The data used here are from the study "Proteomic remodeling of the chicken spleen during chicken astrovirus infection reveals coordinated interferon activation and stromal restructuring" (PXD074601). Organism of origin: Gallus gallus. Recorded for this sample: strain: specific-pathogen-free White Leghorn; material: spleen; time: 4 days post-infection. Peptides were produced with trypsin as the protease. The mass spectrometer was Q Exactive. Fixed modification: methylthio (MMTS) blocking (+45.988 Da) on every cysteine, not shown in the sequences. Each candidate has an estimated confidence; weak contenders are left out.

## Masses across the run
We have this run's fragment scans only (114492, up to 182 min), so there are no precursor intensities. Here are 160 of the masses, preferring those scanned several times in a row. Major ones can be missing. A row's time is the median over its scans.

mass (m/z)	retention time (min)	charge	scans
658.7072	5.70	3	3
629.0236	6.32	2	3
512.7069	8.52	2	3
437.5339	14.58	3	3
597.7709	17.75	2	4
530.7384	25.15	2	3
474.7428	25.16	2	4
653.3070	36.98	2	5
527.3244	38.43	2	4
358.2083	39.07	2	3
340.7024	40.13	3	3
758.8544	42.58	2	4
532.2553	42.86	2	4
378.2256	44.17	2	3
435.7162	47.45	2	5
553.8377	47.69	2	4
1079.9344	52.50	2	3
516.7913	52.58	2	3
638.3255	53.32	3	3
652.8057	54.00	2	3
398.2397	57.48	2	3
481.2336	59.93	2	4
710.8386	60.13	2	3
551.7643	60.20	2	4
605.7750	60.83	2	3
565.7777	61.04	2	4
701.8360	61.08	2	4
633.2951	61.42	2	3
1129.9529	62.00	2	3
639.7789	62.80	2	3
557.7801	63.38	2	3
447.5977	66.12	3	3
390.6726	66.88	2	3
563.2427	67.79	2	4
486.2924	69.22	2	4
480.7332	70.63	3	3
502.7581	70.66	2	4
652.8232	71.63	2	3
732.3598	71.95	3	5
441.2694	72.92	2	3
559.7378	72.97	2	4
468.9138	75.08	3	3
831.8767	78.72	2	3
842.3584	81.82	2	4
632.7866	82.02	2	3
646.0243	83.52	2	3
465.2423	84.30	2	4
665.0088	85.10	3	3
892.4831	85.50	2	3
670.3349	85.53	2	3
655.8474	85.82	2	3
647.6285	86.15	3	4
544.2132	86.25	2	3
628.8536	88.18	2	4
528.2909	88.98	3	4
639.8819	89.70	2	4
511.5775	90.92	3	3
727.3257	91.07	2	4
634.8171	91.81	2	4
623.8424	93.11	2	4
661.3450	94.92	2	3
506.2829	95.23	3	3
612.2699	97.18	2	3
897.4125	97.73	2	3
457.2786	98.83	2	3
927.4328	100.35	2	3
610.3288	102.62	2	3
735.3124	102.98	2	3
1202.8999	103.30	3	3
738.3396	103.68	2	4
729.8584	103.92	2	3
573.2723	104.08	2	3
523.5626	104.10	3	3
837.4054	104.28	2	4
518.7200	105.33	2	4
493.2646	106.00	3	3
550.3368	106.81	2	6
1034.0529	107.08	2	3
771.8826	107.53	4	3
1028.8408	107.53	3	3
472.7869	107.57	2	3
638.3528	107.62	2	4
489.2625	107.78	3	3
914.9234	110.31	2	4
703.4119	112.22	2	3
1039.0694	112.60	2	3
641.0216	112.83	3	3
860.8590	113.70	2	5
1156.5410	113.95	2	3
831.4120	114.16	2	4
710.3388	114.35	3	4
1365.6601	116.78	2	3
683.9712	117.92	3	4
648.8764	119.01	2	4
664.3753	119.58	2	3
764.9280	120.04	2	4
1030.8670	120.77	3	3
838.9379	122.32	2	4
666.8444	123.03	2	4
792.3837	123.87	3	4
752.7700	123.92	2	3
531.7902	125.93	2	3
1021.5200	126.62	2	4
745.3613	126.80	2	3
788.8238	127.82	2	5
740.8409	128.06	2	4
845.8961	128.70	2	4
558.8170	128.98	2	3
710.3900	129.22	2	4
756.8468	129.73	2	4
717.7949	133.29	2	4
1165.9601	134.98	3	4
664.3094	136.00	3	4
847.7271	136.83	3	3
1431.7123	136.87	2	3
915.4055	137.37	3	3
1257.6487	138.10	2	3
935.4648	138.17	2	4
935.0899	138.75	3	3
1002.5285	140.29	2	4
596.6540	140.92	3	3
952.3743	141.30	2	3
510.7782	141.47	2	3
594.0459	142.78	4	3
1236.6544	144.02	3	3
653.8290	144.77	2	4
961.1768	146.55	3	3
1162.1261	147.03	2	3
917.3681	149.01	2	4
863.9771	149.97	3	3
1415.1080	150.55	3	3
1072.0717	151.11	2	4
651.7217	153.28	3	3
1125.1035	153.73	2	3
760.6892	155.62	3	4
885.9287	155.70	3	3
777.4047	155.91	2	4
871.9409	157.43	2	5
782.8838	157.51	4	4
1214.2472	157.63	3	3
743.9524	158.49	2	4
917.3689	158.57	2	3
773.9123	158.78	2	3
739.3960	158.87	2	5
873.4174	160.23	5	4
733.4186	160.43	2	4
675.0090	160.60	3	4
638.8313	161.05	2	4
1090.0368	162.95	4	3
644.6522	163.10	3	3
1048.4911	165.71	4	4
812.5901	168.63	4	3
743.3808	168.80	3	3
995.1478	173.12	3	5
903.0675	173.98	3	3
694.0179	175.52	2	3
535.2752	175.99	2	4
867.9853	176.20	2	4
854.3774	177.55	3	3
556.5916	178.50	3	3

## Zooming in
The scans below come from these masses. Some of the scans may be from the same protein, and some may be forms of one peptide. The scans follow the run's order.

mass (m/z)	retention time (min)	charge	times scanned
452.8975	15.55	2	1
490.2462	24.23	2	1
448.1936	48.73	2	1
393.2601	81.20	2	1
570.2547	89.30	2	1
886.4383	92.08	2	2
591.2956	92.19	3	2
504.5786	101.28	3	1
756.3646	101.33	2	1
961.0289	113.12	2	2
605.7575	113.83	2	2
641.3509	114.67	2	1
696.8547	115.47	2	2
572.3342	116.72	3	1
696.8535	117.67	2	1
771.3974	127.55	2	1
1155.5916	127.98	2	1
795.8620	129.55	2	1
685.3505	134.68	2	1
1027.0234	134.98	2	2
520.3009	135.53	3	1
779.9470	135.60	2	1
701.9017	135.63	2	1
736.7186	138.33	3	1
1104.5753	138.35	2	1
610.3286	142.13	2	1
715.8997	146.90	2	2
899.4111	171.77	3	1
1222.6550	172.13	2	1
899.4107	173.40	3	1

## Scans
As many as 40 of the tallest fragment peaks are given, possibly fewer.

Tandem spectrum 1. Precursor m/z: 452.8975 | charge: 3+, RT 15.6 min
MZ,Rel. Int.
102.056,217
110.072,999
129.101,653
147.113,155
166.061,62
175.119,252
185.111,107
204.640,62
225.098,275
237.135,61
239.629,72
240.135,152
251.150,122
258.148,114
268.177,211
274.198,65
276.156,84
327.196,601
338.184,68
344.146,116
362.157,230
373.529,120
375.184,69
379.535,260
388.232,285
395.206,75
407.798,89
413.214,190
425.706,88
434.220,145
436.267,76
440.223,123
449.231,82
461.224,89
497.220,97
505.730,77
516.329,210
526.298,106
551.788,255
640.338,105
Potential peptides:
1. SHHVQQNIHEK [0.99]
Source protein: 5'-3' exoribonuclease 1 (XRN1, A0A8V0YLM3)
Annotation: immonium E = 102.06, immonium H = 110.07, y1-H2O = 129.10, y1 = 147.11, b2 = 225.10, y2-H2O = 258.15, y2 = 276.16, b3-H2O = 344.15, b3 = 362.16, y3-H2O = 395.21, y3 = 413.21, y7-NH3^2+ = 440.22, b4 = 461.22, y4 = 526.30, y5 = 640.34

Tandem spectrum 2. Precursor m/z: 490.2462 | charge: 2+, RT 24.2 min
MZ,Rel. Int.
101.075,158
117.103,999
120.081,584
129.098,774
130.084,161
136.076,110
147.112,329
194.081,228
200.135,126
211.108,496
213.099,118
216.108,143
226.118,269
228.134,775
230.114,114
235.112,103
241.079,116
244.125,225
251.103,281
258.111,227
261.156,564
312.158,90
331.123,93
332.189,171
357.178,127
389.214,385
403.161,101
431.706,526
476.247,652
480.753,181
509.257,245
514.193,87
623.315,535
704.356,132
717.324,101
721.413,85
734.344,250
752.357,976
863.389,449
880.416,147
Potential peptides:
1. VQEFSGANK [0.99]
Source protein: Thioredoxin (TXN, P08629)
Annotation: immonium F = 120.08, y1-NH3 = 130.08, y1 = 147.11, b2-NH3 = 211.11, b2 = 228.13, y5-NH3^2+ = 230.11, int(QE) = 258.11, y2 = 261.16, y6^2+ = 312.16, y3 = 332.19, b3 = 357.18, y4 = 389.21, y8-H2O^2+ = 431.71, y5 = 476.25, y6 = 623.32, y7-H2O = 734.34, y7 = 752.36, y8-NH3 = 863.39, y8 = 880.42

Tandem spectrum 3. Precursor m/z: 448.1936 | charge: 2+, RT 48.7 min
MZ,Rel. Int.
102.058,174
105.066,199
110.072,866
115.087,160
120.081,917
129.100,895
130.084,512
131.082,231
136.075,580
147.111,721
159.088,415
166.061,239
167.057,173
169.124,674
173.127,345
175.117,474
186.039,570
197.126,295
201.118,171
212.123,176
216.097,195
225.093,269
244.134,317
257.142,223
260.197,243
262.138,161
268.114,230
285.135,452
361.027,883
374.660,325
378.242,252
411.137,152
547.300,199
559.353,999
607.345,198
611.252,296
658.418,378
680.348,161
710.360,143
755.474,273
Potential peptides:
1. FHSLCDK [0.98]
Source protein: Thioredoxin (TXN, P08629)
Annotation: immonium H = 110.07, immonium F = 120.08, y1-NH3 = 130.08, y1 = 147.11, y2-H2O = 244.13, a2 = 257.14, y2 = 262.14, b2 = 285.14, y6^2+ = 374.66, y3 = 411.14, y5 = 611.25

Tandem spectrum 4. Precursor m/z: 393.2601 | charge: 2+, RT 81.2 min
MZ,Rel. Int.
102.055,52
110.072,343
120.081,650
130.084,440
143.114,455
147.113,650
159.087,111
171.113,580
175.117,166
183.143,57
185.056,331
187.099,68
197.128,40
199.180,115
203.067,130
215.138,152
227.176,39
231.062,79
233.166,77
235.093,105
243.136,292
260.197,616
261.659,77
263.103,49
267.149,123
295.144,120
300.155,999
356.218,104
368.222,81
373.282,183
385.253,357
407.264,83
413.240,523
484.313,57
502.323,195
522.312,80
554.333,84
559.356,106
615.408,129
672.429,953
Potential peptides:
1. IGIEIIK [0.95]
Source protein: 60 kDa heat shock protein, mitochondrial (HSPD1, Q5ZL72)
Annotation: immonium E = 102.06, y1-NH3 = 130.08, y1 = 147.11, b2 = 171.11, int(II-CO) = 199.18, int(IE-CO) = 215.14, int(II) = 227.18, int(IE) = 243.14, y2 = 260.20, int(GIE) = 300.16, int(IEI) = 356.22, y3 = 373.28, b4 = 413.24, y4-H2O = 484.31, y4 = 502.32, y5 = 615.41, y6 = 672.43

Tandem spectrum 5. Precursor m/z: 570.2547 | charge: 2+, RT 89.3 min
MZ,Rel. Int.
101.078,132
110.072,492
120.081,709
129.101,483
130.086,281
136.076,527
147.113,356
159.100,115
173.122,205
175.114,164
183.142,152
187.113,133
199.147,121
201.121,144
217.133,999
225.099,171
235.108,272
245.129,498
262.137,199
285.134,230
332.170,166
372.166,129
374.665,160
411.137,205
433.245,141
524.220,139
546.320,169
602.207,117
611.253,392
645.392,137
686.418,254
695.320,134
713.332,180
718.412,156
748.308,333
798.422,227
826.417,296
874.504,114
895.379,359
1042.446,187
Compared with scan 3, the neutral mass is about 244.12 Da heavier. Recurring here: scan 3's y1, y2, y3 and y5.
Potential peptides:
1. PFFHSLCDK [0.99]
Source protein: Thioredoxin (TXN, P08629)
Annotation: immonium H = 110.07, immonium F = 120.08, y1-H2O = 129.10, y1-NH3 = 130.09, y1 = 147.11, a2 = 217.13, int(HS) = 225.10, b2 = 245.13, y2 = 262.14, int(FH) = 285.13, int(FHS) = 372.17, y3 = 411.14, y4 = 524.22, y5 = 611.25, y6 = 748.31, y7 = 895.38, y8 = 1042.45

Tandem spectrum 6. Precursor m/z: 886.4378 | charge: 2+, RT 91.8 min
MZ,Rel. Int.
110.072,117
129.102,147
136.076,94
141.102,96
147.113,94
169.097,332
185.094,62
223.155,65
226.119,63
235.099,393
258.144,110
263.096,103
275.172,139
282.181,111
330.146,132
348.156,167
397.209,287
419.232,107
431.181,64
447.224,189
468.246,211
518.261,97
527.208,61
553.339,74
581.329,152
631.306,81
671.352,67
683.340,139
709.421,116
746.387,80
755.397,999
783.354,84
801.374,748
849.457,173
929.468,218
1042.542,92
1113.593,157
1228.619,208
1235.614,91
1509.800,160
Potential peptides:
1. CIPALDALKPANEDQK [0.99]
Source protein: 60 kDa heat shock protein, mitochondrial (HSPD1, Q5ZL72)
Annotation: y1-H2O = 129.10, int(PA-CO) = 141.10, y1 = 147.11, int(PA) = 169.10, y2-NH3 = 258.14, y2 = 275.17, int(IPA) = 282.18, int(PALD) = 397.21, b4 = 431.18, int(PALDA) = 468.25, int(PANED) = 527.21, int(PALDAL) = 581.33, y12^2+ = 671.35, b13-NH3^2+ = 683.34, y14-H2O^2+ = 746.39, y14^2+ = 755.40, y7-H2O = 783.35, y7 = 801.37, y8 = 929.47, y9 = 1042.54, y10 = 1113.59, y11 = 1228.62, b12-H2O = 1235.61, y14 = 1509.80

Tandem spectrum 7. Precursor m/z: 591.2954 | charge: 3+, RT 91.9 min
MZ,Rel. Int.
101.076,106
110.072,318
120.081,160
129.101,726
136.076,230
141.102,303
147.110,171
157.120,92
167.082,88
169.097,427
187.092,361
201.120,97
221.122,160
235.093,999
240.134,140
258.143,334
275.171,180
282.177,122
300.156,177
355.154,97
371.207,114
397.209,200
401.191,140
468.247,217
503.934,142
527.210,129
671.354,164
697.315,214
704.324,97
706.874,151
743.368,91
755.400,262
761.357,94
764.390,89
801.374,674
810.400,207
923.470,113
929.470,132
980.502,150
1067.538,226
Same neutral mass as scan 6, in a different charge state and at about the same time. Shared peaks include that scan's y2, y7, y8, y12^2+ and y14^2+.
Potential peptides:
1. CIPALDALKPANEDQK [0.99]
Source protein: 60 kDa heat shock protein, mitochondrial (HSPD1, Q5ZL72)
Annotation: y1-H2O = 129.10, int(PA-CO) = 141.10, int(PA) = 169.10, y3-NH3^2+ = 187.09, a2 = 235.09, y2-NH3 = 258.14, y2 = 275.17, int(ALD) = 300.16, int(PALD) = 397.21, y7^2+ = 401.19, int(PALDA) = 468.25, y14^3+ = 503.93, int(PANED) = 527.21, y12^2+ = 671.35, y6 = 704.32, y13^2+ = 706.87, y14^2+ = 755.40, y7 = 801.37, y8 = 929.47
Further peaks fit a co-eluting peptide: ISGLIYEETR [z=2] - y5 = 697.32, y6 = 810.40, y8 = 980.50, y9 = 1067.54

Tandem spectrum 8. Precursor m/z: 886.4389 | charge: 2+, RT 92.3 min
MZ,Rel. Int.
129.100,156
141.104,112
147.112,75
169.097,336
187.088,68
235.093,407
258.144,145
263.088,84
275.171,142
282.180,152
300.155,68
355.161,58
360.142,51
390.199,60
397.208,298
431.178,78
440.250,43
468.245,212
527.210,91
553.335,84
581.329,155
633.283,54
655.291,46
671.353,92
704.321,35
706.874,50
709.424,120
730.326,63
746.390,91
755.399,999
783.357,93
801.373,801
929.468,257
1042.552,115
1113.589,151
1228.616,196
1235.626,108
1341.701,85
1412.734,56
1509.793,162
The same neutral mass as scan 7, at another charge and at about the same time. The peaks in common include that scan's y2, y6, y7, y8, y12^2+, y13^2+ and y14^2+.
Potential peptides:
1. CIPALDALKPANEDQK [0.99]
Source protein: 60 kDa heat shock protein, mitochondrial (HSPD1, Q5ZL72)
Annotation: int(PA-CO) = 141.10, y1 = 147.11, int(PA) = 169.10, a2 = 235.09, y2-NH3 = 258.14, b2 = 263.09, y2 = 275.17, int(IPA) = 282.18, int(ALD) = 300.16, b3 = 360.14, y3 = 390.20, int(PALD) = 397.21, b4 = 431.18, int(PALDA) = 468.25, int(PANED) = 527.21, int(PALDAL) = 581.33, y5 = 633.28, y12^2+ = 671.35, y6 = 704.32, y13^2+ = 706.87, b7 = 730.33, y14-H2O^2+ = 746.39, y14^2+ = 755.40, y7-H2O = 783.36, y7 = 801.37, y8 = 929.47, y9 = 1042.55, y10 = 1113.59, y11 = 1228.62, b12-H2O = 1235.63, y12 = 1341.70, y13 = 1412.73, y14 = 1509.79

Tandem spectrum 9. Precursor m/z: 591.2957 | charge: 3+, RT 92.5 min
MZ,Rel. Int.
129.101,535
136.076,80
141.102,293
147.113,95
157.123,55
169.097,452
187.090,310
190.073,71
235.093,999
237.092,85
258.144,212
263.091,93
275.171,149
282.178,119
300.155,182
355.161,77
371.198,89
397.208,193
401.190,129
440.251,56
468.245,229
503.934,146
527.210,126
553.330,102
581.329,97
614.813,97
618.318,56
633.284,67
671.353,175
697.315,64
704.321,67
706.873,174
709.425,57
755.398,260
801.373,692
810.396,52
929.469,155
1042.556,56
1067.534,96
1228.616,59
The same precursor as scan 7. Shared peaks include scan 7's y6, y7, y7^2+, y8, y12^2+, y13^2+, y14^2+ and y14^3+.
Potential peptides:
1. CIPALDALKPANEDQK [0.99]
Source protein: 60 kDa heat shock protein, mitochondrial (HSPD1, Q5ZL72)
Annotation: y1-H2O = 129.10, int(PA-CO) = 141.10, y1 = 147.11, int(PA) = 169.10, y3-NH3^2+ = 187.09, a2 = 235.09, y2-NH3 = 258.14, b2 = 263.09, y2 = 275.17, int(ALD) = 300.16, int(PALD) = 397.21, y7^2+ = 401.19, int(PALDA) = 468.25, y14^3+ = 503.93, int(PANED) = 527.21, int(PALDAL) = 581.33, y11^2+ = 614.81, b12-H2O^2+ = 618.32, y5 = 633.28, y12^2+ = 671.35, y6 = 704.32, y13^2+ = 706.87, y14^2+ = 755.40, y7 = 801.37, y8 = 929.47, y9 = 1042.56, y11 = 1228.62

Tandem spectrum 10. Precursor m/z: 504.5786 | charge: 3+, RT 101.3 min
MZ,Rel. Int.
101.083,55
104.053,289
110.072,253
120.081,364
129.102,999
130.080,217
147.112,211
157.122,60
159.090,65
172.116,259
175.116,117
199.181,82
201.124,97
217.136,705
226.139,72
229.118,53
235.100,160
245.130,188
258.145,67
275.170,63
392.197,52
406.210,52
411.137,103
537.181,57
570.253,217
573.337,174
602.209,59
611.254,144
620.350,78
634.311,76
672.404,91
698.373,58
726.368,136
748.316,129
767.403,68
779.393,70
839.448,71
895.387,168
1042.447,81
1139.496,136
Relative to scan 5, the neutral mass is about 372.22 Da heavier. Shared peaks include scan 5's y1, y3, y5, y6, y7 and y8.
Potential peptides:
1. MIKPFFHSLCDK [0.99]
Source protein: Thioredoxin (TXN, P08629)
Annotation: immonium M = 104.05, immonium H = 110.07, immonium F = 120.08, y1-H2O = 129.10, y1 = 147.11, int(SL) = 201.12, a2 = 217.14, b2 = 245.13, int(PFF) = 392.20, y3 = 411.14, y9^2+ = 570.25, y5 = 611.25, y10^2+ = 634.31, y6 = 748.32, y7 = 895.39, y8 = 1042.45, y9 = 1139.50

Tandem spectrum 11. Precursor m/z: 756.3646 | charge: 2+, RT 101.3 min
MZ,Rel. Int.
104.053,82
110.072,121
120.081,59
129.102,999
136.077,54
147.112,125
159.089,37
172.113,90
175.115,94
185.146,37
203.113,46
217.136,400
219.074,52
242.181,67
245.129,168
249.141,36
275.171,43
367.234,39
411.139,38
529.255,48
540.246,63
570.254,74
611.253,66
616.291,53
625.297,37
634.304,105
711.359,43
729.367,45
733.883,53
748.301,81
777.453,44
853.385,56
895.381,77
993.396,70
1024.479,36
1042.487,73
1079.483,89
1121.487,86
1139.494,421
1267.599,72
The same neutral mass as scan 10, at another charge and at about the same time. The peaks in common include that scan's y1, y3, y5, y6, y7, y9, y9^2+ and y10^2+.
Potential peptides:
1. MIKPFFHSLCDK [0.99]
Source protein: Thioredoxin (TXN, P08629)
Annotation: immonium M = 104.05, immonium H = 110.07, immonium F = 120.08, y1-H2O = 129.10, y1 = 147.11, a2 = 217.14, b2 = 245.13, y3 = 411.14, int(PFFH) = 529.26, y9^2+ = 570.25, y5 = 611.25, int(PFFHS) = 616.29, y10-H2O^2+ = 625.30, y10^2+ = 634.30, int(PFFHSL) = 729.37, y6 = 748.30, y7 = 895.38, y9-H2O = 1121.49, y9 = 1139.49, y10 = 1267.60

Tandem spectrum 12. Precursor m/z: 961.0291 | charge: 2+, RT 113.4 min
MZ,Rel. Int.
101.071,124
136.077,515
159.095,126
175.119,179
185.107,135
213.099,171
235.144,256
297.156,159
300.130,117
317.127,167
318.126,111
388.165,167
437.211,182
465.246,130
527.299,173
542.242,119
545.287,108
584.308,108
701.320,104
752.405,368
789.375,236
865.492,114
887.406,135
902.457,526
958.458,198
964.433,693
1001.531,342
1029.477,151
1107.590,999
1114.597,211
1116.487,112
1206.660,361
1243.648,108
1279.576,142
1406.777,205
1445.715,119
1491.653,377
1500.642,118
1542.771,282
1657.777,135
Potential peptides:
1. ISSVQSIVPALEIANSHR [0.60]
Source protein: 60 kDa heat shock protein, mitochondrial (HSPD1, Q5ZL72), if the peptide is right
Annotation: immonium Q = 101.07, y1 = 175.12, y10-H2O^2+ = 545.29, b6-H2O = 584.31, y10 = 1107.59, y11 = 1206.66, y13 = 1406.78

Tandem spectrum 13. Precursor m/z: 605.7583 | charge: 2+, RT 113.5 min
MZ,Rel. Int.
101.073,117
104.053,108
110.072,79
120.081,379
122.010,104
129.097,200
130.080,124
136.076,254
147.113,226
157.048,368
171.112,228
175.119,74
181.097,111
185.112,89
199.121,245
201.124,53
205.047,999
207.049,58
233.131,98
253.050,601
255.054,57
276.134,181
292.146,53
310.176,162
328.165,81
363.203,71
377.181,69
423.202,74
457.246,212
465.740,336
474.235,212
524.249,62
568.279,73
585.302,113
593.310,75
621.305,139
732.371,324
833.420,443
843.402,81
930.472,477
Potential peptides:
1. CMPTFQFYK [0.99]
Source protein: Thioredoxin (TXN, P08629)
Annotation: immonium M = 104.05, immonium F = 120.08, a1 = 122.01, immonium Y = 136.08, y1 = 147.11, a2 = 253.05, int(FQ) = 276.13, y2 = 310.18, int(TFQ) = 377.18, int(FQF) = 423.20, y3 = 457.25, y7^2+ = 465.74, int(PTFQ) = 474.24, int(TFQF) = 524.25, y4-NH3 = 568.28, y4 = 585.30, int(PTFQF) = 621.31, y5 = 732.37, y6 = 833.42, y7 = 930.47

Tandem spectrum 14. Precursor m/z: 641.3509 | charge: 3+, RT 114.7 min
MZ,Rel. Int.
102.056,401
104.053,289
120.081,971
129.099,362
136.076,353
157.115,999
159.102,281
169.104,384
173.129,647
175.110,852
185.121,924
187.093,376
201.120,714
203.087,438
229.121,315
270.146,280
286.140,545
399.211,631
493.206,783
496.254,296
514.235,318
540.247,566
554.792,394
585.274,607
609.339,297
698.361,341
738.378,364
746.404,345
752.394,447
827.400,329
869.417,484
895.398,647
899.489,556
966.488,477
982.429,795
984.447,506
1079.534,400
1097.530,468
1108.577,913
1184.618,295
Potential peptides:
1. ISSVQSIVPALEIAN[Deamidated]SHR [0.90]
Source protein: 60 kDa heat shock protein, mitochondrial (HSPD1, Q5ZL72)
Annotation: immonium E = 102.06, a2 = 173.13, b3-H2O = 270.15, y3 = 399.21, y4 = 514.24, y10^2+ = 554.79, y5 = 585.27, y6 = 698.36, y7 = 827.40, y10 = 1108.58

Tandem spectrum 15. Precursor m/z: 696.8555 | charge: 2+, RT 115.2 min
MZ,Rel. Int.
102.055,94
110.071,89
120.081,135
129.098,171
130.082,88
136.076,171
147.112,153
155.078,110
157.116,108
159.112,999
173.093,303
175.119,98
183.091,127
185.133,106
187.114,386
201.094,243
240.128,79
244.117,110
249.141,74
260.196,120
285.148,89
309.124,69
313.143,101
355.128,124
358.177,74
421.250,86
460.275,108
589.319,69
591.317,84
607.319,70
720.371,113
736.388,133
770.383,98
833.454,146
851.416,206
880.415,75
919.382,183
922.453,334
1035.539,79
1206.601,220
Potential peptides:
1. SVGNLADFEAELK [0.99]
Source protein: Thioredoxin (TXN, P08629)
Annotation: immonium E = 102.06, immonium F = 120.08, y1 = 147.11, a2 = 159.11, y2 = 260.20, b4 = 358.18, y4 = 460.28, y5 = 589.32, y6 = 736.39, y7 = 851.42, y8 = 922.45, y9 = 1035.54, y11 = 1206.60

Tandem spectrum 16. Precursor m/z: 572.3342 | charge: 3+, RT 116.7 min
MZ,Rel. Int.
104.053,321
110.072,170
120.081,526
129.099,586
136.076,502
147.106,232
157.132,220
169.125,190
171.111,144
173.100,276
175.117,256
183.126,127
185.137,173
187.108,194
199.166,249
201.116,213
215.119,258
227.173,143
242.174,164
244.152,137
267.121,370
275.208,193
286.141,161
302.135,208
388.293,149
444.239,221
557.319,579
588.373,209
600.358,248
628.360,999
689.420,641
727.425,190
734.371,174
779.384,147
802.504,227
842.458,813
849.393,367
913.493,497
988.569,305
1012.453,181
Potential peptides:
1. RGVMLAVDAITAELKK [0.99]
Source protein: 60 kDa heat shock protein, mitochondrial (HSPD1, Q5ZL72)
Annotation: immonium M = 104.05, y2 = 275.21, int(AVD) = 286.14, int(TAE) = 302.14, y3 = 388.29, b4 = 444.24, b5 = 557.32, y5 = 588.37, b6 = 628.36, y6 = 689.42, b7 = 727.43, y7 = 802.50, b8 = 842.46, b9 = 913.49, y9 = 988.57

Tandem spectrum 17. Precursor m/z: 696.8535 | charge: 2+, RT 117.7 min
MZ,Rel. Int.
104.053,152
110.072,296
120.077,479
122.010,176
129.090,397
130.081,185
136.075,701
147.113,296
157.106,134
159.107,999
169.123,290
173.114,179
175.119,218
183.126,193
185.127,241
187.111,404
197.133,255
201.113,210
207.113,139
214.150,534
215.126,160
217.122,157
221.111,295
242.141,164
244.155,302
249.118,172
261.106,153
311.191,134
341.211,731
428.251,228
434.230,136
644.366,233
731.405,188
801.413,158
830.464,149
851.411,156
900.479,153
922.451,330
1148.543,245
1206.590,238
The same precursor as scan 15, but 2 min later. Recurring here: that scan's y1, y7, y8 and y11.
Potential peptides:
1. SVGNLADFEAELK [0.90]
Source protein: Thioredoxin (TXN, P08629)
Annotation: y1 = 147.11, b2 = 187.11, y7 = 851.41, y8 = 922.45, y11 = 1206.59

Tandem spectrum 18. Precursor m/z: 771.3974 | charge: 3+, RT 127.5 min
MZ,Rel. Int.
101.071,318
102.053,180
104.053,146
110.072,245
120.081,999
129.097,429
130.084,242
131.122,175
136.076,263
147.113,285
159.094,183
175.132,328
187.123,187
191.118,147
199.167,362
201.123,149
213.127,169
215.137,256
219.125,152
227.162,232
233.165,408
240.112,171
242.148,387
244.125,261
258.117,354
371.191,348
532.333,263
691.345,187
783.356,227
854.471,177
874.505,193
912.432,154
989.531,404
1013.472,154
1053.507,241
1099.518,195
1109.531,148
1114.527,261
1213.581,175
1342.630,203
Potential peptides:
1. IQEIIEQLEVTTSEYEKEK via the M+3 peak [0.95]
Source protein: 60 kDa heat shock protein, mitochondrial (HSPD1, Q5ZL72)
Annotation: immonium Q = 101.07, immonium E = 102.05, y1-NH3 = 130.08, immonium Y = 136.08, y1 = 147.11, b2 = 242.15, b3 = 371.19, b7 = 854.47, y7 = 912.43, y8 = 1013.47, y9 = 1114.53, y10 = 1213.58, y11 = 1342.63

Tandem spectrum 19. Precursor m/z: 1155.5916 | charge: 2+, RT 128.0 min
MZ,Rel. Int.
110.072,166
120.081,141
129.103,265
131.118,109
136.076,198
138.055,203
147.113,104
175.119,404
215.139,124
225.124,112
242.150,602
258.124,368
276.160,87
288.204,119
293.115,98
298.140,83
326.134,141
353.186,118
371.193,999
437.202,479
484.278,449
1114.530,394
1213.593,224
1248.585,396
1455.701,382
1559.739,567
Potential peptides:
1. IQEIIEQLEVTTSEYEKEK via the M+1 peak [0.90]
Source protein: 60 kDa heat shock protein, mitochondrial (HSPD1, Q5ZL72)
Annotation: y1-H2O = 129.10, immonium Y = 136.08, y1 = 147.11, b2-NH3 = 225.12, b2 = 242.15, y2 = 276.16, int(EY) = 293.12, b3-H2O = 353.19, b3 = 371.19, b4 = 484.28, y9 = 1114.53, y10 = 1213.59, y12 = 1455.70

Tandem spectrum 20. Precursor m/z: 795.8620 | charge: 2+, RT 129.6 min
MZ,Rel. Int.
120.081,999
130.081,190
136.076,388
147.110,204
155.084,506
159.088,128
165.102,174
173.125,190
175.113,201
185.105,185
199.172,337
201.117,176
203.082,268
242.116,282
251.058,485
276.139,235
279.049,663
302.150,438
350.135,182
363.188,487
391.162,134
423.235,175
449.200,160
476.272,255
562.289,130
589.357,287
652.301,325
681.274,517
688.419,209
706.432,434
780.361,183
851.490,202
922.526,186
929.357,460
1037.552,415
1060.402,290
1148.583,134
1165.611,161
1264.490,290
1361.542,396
Potential peptides:
1. CEFQDAYVLISEK [0.99]
Source protein: 60 kDa heat shock protein, mitochondrial (HSPD1, Q5ZL72)
Annotation: immonium F = 120.08, immonium Y = 136.08, b2 = 279.05, int(DAY) = 350.14, y3 = 363.19, int(FQD) = 391.16, int(DAYV) = 449.20, y4 = 476.27, y5 = 589.36, y6 = 688.42, y7 = 851.49, y8 = 922.53, y9 = 1037.55, y10-NH3 = 1148.58, y10 = 1165.61
Further peaks fit a co-eluting peptide: IIPGFMCQGGDFTR [z=2] - y3 = 423.24, y6 = 652.30, y7 = 780.36, y8 = 929.36, y9 = 1060.40, y11 = 1264.49, y12 = 1361.54

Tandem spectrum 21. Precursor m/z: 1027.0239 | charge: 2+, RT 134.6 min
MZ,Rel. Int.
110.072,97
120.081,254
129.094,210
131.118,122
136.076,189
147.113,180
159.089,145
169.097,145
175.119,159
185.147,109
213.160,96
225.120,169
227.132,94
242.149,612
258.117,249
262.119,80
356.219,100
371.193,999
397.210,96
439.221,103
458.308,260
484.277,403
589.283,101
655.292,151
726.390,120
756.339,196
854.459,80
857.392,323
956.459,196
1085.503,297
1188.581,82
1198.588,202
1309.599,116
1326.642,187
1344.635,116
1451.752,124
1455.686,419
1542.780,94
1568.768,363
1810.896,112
Potential peptides:
1. IQEIIEQLEVTTSEYEK via the M+1 peak [0.99]
Source protein: 60 kDa heat shock protein, mitochondrial (HSPD1, Q5ZL72)
Annotation: immonium Y = 136.08, y1 = 147.11, b2-NH3 = 225.12, b2 = 242.15, int(EII) = 356.22, b3 = 371.19, y3 = 439.22, b4 = 484.28, y5 = 655.29, y6 = 756.34, b7 = 854.46, y7 = 857.39, y8 = 956.46, y9 = 1085.50, y10 = 1198.59, y11-NH3 = 1309.60, y11 = 1326.64, y12 = 1455.69, y13 = 1568.77, y15 = 1810.90

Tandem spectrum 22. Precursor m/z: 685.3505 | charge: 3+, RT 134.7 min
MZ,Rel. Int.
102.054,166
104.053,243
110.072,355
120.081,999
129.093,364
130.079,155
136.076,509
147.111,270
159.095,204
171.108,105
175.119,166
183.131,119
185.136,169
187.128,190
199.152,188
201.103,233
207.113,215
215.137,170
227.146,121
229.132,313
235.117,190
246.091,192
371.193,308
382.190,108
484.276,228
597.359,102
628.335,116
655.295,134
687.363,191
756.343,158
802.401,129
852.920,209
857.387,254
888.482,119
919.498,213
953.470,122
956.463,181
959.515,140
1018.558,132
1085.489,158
Potential peptides:
1. IQEIIEQLEVTTSEYEK via the M+2 peak [0.95]
Source protein: 60 kDa heat shock protein, mitochondrial (HSPD1, Q5ZL72)
Annotation: immonium E = 102.05, immonium Y = 136.08, y1 = 147.11, b3 = 371.19, b4 = 484.28, b5 = 597.36, y5 = 655.30, y6 = 756.34, y7 = 857.39, y8 = 956.46, y9 = 1085.49

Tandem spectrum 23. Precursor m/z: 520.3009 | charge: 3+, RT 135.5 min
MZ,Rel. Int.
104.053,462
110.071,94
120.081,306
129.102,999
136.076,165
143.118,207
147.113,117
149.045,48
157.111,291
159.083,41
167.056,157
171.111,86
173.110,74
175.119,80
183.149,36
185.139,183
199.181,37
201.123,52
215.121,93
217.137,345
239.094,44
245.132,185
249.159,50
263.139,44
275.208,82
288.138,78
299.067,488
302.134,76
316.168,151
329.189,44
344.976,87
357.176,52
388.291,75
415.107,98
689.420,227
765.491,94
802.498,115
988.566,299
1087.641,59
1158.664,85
Relative to scan 16, the neutral mass is about 156.10 Da lighter. Shared peaks include that scan's y2, y3, y6, y7 and y9. Shifted by that mass: scan 16's b4 to 288.14 (b3 here).
Potential peptides:
1. GVMLAVDAITAELKK [0.99]
Source protein: 60 kDa heat shock protein, mitochondrial (HSPD1, Q5ZL72)
Annotation: immonium M = 104.05, a2 = 129.10, y1 = 147.11, int(ML-CO) = 217.14, int(ML) = 245.13, y2 = 275.21, b3 = 288.14, int(TAE) = 302.13, int(MLA) = 316.17, int(AVDA) = 357.18, y3 = 388.29, y6 = 689.42, y7 = 802.50, y9 = 988.57, y10 = 1087.64, y11 = 1158.66

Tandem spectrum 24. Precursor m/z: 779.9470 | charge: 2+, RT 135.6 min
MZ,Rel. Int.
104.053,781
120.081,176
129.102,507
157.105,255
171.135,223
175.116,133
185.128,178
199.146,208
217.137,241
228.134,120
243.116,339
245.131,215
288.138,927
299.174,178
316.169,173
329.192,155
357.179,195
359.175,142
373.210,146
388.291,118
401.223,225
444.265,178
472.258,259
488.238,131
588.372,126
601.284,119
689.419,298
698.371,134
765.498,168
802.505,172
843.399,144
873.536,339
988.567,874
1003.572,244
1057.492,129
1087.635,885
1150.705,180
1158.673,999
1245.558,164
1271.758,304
The same neutral mass as scan 23, in a different charge state and at about the same time. The peaks in common include scan 23's b3, y3, y6, y7, y9, y10 and y11.
Potential peptides:
1. GVMLAVDAITAELKK [0.99]
Source protein: 60 kDa heat shock protein, mitochondrial (HSPD1, Q5ZL72)
Annotation: immonium M = 104.05, a2 = 129.10, int(LA) = 185.13, int(ML-CO) = 217.14, int(ML) = 245.13, b3 = 288.14, int(MLA) = 316.17, int(AVDA) = 357.18, y3 = 388.29, b4 = 401.22, a5 = 444.27, b5 = 472.26, y5 = 588.37, y6 = 689.42, y7 = 802.51, y8 = 873.54, y9 = 988.57, y10 = 1087.64, y11 = 1158.67, y12 = 1271.76

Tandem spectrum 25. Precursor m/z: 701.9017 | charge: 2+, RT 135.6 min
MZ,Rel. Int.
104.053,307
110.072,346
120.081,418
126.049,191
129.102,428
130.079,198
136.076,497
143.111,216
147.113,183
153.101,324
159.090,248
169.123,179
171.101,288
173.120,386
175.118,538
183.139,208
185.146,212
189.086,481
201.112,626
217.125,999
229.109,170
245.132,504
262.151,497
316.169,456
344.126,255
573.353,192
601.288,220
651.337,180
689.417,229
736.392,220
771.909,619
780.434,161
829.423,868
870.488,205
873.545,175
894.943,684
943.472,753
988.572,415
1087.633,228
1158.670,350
Compared with scan 24, the neutral mass is about 156.09 Da lighter. Recurring here: that scan's y6, y8, y9, y10 and y11. Moved by the same mass: scan 24's b4 to 245.13 (b2 here), b5 to 316.17 (b3 here).
Potential peptides:
1. MLAVDAITAELKK [0.99]
Source protein: 60 kDa heat shock protein, mitochondrial (HSPD1, Q5ZL72)
Annotation: immonium M = 104.05, y1-H2O = 129.10, y1 = 147.11, b2 = 245.13, b3 = 316.17, y6 = 689.42, y8 = 873.55, y9 = 988.57, y10 = 1087.63, y11 = 1158.67

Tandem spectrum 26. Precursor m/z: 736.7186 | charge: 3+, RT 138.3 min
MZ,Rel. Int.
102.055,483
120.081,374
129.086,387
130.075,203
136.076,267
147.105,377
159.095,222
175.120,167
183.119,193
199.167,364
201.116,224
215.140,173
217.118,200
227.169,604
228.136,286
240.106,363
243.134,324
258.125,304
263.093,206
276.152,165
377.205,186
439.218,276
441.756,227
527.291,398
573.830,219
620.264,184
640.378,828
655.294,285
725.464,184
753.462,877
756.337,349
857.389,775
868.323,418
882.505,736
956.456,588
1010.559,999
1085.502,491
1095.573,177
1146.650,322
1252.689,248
Potential peptides:
1. RIQEIIEQLEVTTSEYEK [0.99]
Source protein: 60 kDa heat shock protein, mitochondrial (HSPD1, Q5ZL72)
Annotation: immonium E = 102.06, immonium Y = 136.08, int(EI-CO) = 215.14, int(EI) = 243.13, y2 = 276.15, y3 = 439.22, b7^2+ = 441.76, b4 = 527.29, b5 = 640.38, y5 = 655.29, a6 = 725.46, b6 = 753.46, y6 = 756.34, y7 = 857.39, b7 = 882.51, y8 = 956.46, b8 = 1010.56, y9 = 1085.50, b10 = 1252.69

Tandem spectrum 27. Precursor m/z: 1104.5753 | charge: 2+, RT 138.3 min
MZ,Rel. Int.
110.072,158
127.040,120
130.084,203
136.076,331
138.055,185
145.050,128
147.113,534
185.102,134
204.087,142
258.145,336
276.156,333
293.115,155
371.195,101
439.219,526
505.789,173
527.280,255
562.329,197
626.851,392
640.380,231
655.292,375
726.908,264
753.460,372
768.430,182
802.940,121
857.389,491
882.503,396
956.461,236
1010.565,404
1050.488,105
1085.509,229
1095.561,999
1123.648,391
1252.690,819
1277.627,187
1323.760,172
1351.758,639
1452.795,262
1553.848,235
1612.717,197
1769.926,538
The same neutral mass as scan 26, at another charge and at about the same time. Shared peaks include that scan's b8, b10, y2, y3, y5, y7, y8 and y9.
Potential peptides:
1. RIQEIIEQLEVTTSEYEK [0.99]
Source protein: 60 kDa heat shock protein, mitochondrial (HSPD1, Q5ZL72)
Annotation: y1-NH3 = 130.08, immonium Y = 136.08, y1 = 147.11, y2-H2O = 258.15, y2 = 276.16, int(EY) = 293.12, int(IQE) = 371.20, y3 = 439.22, b9^2+ = 562.33, b10^2+ = 626.85, b5 = 640.38, y5 = 655.29, b12^2+ = 726.91, b6 = 753.46, b13-H2O^2+ = 768.43, y7 = 857.39, b7 = 882.50, y8 = 956.46, b8 = 1010.57, y9 = 1085.51, p-H2O^2+ = 1095.56, b9 = 1123.65, b10 = 1252.69, a11 = 1323.76, b11 = 1351.76, b12 = 1452.80, b13 = 1553.85, b15 = 1769.93

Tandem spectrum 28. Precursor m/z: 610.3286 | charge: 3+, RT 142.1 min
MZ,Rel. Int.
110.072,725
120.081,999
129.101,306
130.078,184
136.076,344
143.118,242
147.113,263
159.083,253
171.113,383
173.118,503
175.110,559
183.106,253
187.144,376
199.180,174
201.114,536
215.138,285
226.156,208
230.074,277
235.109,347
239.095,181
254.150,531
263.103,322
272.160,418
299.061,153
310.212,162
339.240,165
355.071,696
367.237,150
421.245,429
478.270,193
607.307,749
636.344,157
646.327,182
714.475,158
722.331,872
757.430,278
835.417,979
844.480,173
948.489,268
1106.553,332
Potential peptides: no peptide assigned

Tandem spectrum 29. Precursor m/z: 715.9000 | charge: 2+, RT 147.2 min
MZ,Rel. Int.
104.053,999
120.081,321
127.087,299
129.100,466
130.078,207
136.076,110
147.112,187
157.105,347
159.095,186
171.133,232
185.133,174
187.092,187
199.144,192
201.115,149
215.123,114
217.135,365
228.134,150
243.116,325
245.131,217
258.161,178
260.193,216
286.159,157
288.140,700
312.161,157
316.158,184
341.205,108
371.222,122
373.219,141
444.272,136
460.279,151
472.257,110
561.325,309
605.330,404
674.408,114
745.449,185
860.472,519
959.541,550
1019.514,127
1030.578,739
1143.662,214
Against scan 24, the neutral mass is about 128.09 Da lighter. Shared peaks include that scan's b3 and b5. Moved by the same mass: that scan's y3 to 260.19 (y2 here), y5 to 460.28 (y4 here), y6 to 561.33 (y5 here), y7 to 674.41 (y6 here), y8 to 745.45 (y7 here).
Potential peptides:
1. GVMLAVDAITAELK [0.99]
Source protein: 60 kDa heat shock protein, mitochondrial (HSPD1, Q5ZL72)
Annotation: immonium M = 104.05, a2 = 129.10, y1 = 147.11, int(ML-CO) = 217.14, int(ML) = 245.13, y2 = 260.19, b3 = 288.14, y3-H2O = 371.22, y4 = 460.28, b5 = 472.26, y5 = 561.33, y6 = 674.41, y7 = 745.45, y8 = 860.47, y9 = 959.54, y10 = 1030.58, y11 = 1143.66

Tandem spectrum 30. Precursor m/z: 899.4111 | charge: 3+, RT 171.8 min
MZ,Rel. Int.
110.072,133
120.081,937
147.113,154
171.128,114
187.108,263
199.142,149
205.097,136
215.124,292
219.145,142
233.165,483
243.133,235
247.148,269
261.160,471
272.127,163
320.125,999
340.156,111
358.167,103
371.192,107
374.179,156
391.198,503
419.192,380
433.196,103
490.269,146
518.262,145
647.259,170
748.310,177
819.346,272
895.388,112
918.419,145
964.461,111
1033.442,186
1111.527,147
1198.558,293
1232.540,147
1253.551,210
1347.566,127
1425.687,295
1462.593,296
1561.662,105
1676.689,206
Potential peptides:
1. FGDVVFIEIDVDDAQDVATHCDVK [0.99]
Source protein: Thioredoxin (TXN, P08629)
Annotation: immonium H = 110.07, immonium F = 120.08, y1 = 147.11, int(VV) = 199.14, b2 = 205.10, int(FI-CO) = 233.17, int(IE) = 243.13, int(FI) = 261.16, b3 = 320.13, int(GDVV) = 371.19, a4 = 391.20, b4 = 419.19, a5 = 490.27, b5 = 518.26, y5 = 647.26, y6 = 748.31, y7 = 819.35, y16^2+ = 895.39, y8 = 918.42, y9 = 1033.44, y11 = 1232.54, y12 = 1347.57, y13 = 1462.59, y14 = 1561.66, y15 = 1676.69

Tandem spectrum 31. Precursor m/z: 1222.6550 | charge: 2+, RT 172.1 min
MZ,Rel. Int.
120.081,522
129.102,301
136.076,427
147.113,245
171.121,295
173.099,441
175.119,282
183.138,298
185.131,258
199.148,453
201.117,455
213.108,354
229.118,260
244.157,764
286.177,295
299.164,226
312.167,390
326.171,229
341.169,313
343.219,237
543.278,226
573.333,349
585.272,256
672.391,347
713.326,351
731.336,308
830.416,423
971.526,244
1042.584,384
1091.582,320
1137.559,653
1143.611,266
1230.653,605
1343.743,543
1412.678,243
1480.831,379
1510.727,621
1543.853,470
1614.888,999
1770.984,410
Potential peptides:
1. TALMDAAGVASLLSTAEAVVTEVPK [0.99]
Source protein: 60 kDa heat shock protein, mitochondrial (HSPD1, Q5ZL72)
Annotation: y1-H2O = 129.10, y1 = 147.11, int(EV) = 229.12, b3 = 286.18, int(EVP) = 326.17, y5 = 573.33, b6-H2O = 585.27, y6 = 672.39, b8-H2O = 713.33, b8 = 731.34, b9 = 830.42, y9 = 971.53, y10 = 1042.58, y11 = 1143.61, y12 = 1230.65, y13 = 1343.74, y15 = 1543.85, y16 = 1614.89, y18 = 1770.98

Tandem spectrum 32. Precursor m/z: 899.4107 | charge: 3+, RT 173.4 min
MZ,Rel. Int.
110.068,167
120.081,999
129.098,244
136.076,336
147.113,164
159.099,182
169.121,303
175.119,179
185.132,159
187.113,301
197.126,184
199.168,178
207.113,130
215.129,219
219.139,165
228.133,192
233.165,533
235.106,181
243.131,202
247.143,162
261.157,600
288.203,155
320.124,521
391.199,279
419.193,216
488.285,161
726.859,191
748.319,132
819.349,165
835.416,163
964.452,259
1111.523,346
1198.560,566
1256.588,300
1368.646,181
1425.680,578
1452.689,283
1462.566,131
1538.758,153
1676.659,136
Same precursor as scan 30, but 2 min later. Shared peaks include scan 30's b3, b4, y1, y6 and y7.
Potential peptides:
1. FGDVVFIEIDVDDAQDVATHCDVK [0.90]
Source protein: Thioredoxin (TXN, P08629)
Annotation: immonium F = 120.08, y1 = 147.11, b3 = 320.12, a4 = 391.20, b4 = 419.19, y6 = 748.32, y7 = 819.35

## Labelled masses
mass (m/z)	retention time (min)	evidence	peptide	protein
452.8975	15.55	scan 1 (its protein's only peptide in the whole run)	SHHVQQNIHEK	XRN1 (rests on one peptide)
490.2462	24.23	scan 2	VQEFSGANK	TXN
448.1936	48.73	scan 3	FHSLCDK	TXN
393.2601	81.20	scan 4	IGIEIIK	HSPD1
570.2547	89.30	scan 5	PFFHSLCDK	TXN
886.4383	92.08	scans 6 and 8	CIPALDALKPANEDQK	HSPD1
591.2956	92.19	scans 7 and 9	CIPALDALKPANEDQK	HSPD1
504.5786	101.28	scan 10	MIKPFFHSLCDK	TXN
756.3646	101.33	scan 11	MIKPFFHSLCDK	TXN
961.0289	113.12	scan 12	ISSVQSIVPALEIANSHR (uncertain)	HSPD1, if the peptide is right
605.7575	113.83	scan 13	CMPTFQFYK	TXN
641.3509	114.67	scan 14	ISSVQSIVPALEIAN[Deamidated]SHR	HSPD1
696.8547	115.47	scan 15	SVGNLADFEAELK	TXN
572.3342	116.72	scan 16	RGVMLAVDAITAELKK	HSPD1
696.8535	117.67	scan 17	SVGNLADFEAELK	TXN
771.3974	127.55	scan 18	IQEIIEQLEVTTSEYEKEK via the M+3 peak	HSPD1
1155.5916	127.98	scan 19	IQEIIEQLEVTTSEYEKEK via the M+1 peak	HSPD1
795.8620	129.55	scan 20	CEFQDAYVLISEK	HSPD1
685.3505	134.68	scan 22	IQEIIEQLEVTTSEYEK via the M+2 peak	HSPD1
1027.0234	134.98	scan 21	IQEIIEQLEVTTSEYEK via the M+1 peak	HSPD1
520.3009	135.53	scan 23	GVMLAVDAITAELKK	HSPD1
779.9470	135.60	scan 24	GVMLAVDAITAELKK	HSPD1
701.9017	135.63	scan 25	MLAVDAITAELKK	HSPD1
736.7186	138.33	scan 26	RIQEIIEQLEVTTSEYEK	HSPD1
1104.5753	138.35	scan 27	RIQEIIEQLEVTTSEYEK	HSPD1
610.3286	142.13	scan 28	unknown	-
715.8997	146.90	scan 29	GVMLAVDAITAELK	HSPD1
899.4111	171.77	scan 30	FGDVVFIEIDVDDAQDVATHCDVK	TXN
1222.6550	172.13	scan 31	TALMDAAGVASLLSTAEAVVTEVPK	HSPD1
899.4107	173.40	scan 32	FGDVVFIEIDVDDAQDVATHCDVK	TXN

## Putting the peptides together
- Scans 2, 3, 5, 10, 11, 13, 15, 17, 30 and 32: 7 peptides of Thioredoxin (TXN, P08629). These scans cover residues 4-16, 37-81 and 86-94 of its 105 residues.
- Scans 4, 6, 7, 8, 9, 14, 16, 18, 19, 20, 21, 22, 23, 24, 25, 26, 27, 29 and 31: 12 peptides of 60 kDa heat shock protein, mitochondrial (HSPD1, Q5ZL72). These scans cover residues 142-157, 237-249, 251-268, 370-389, 447-469 and 527-551 of its 573 residues. Scan 12 may belong here too.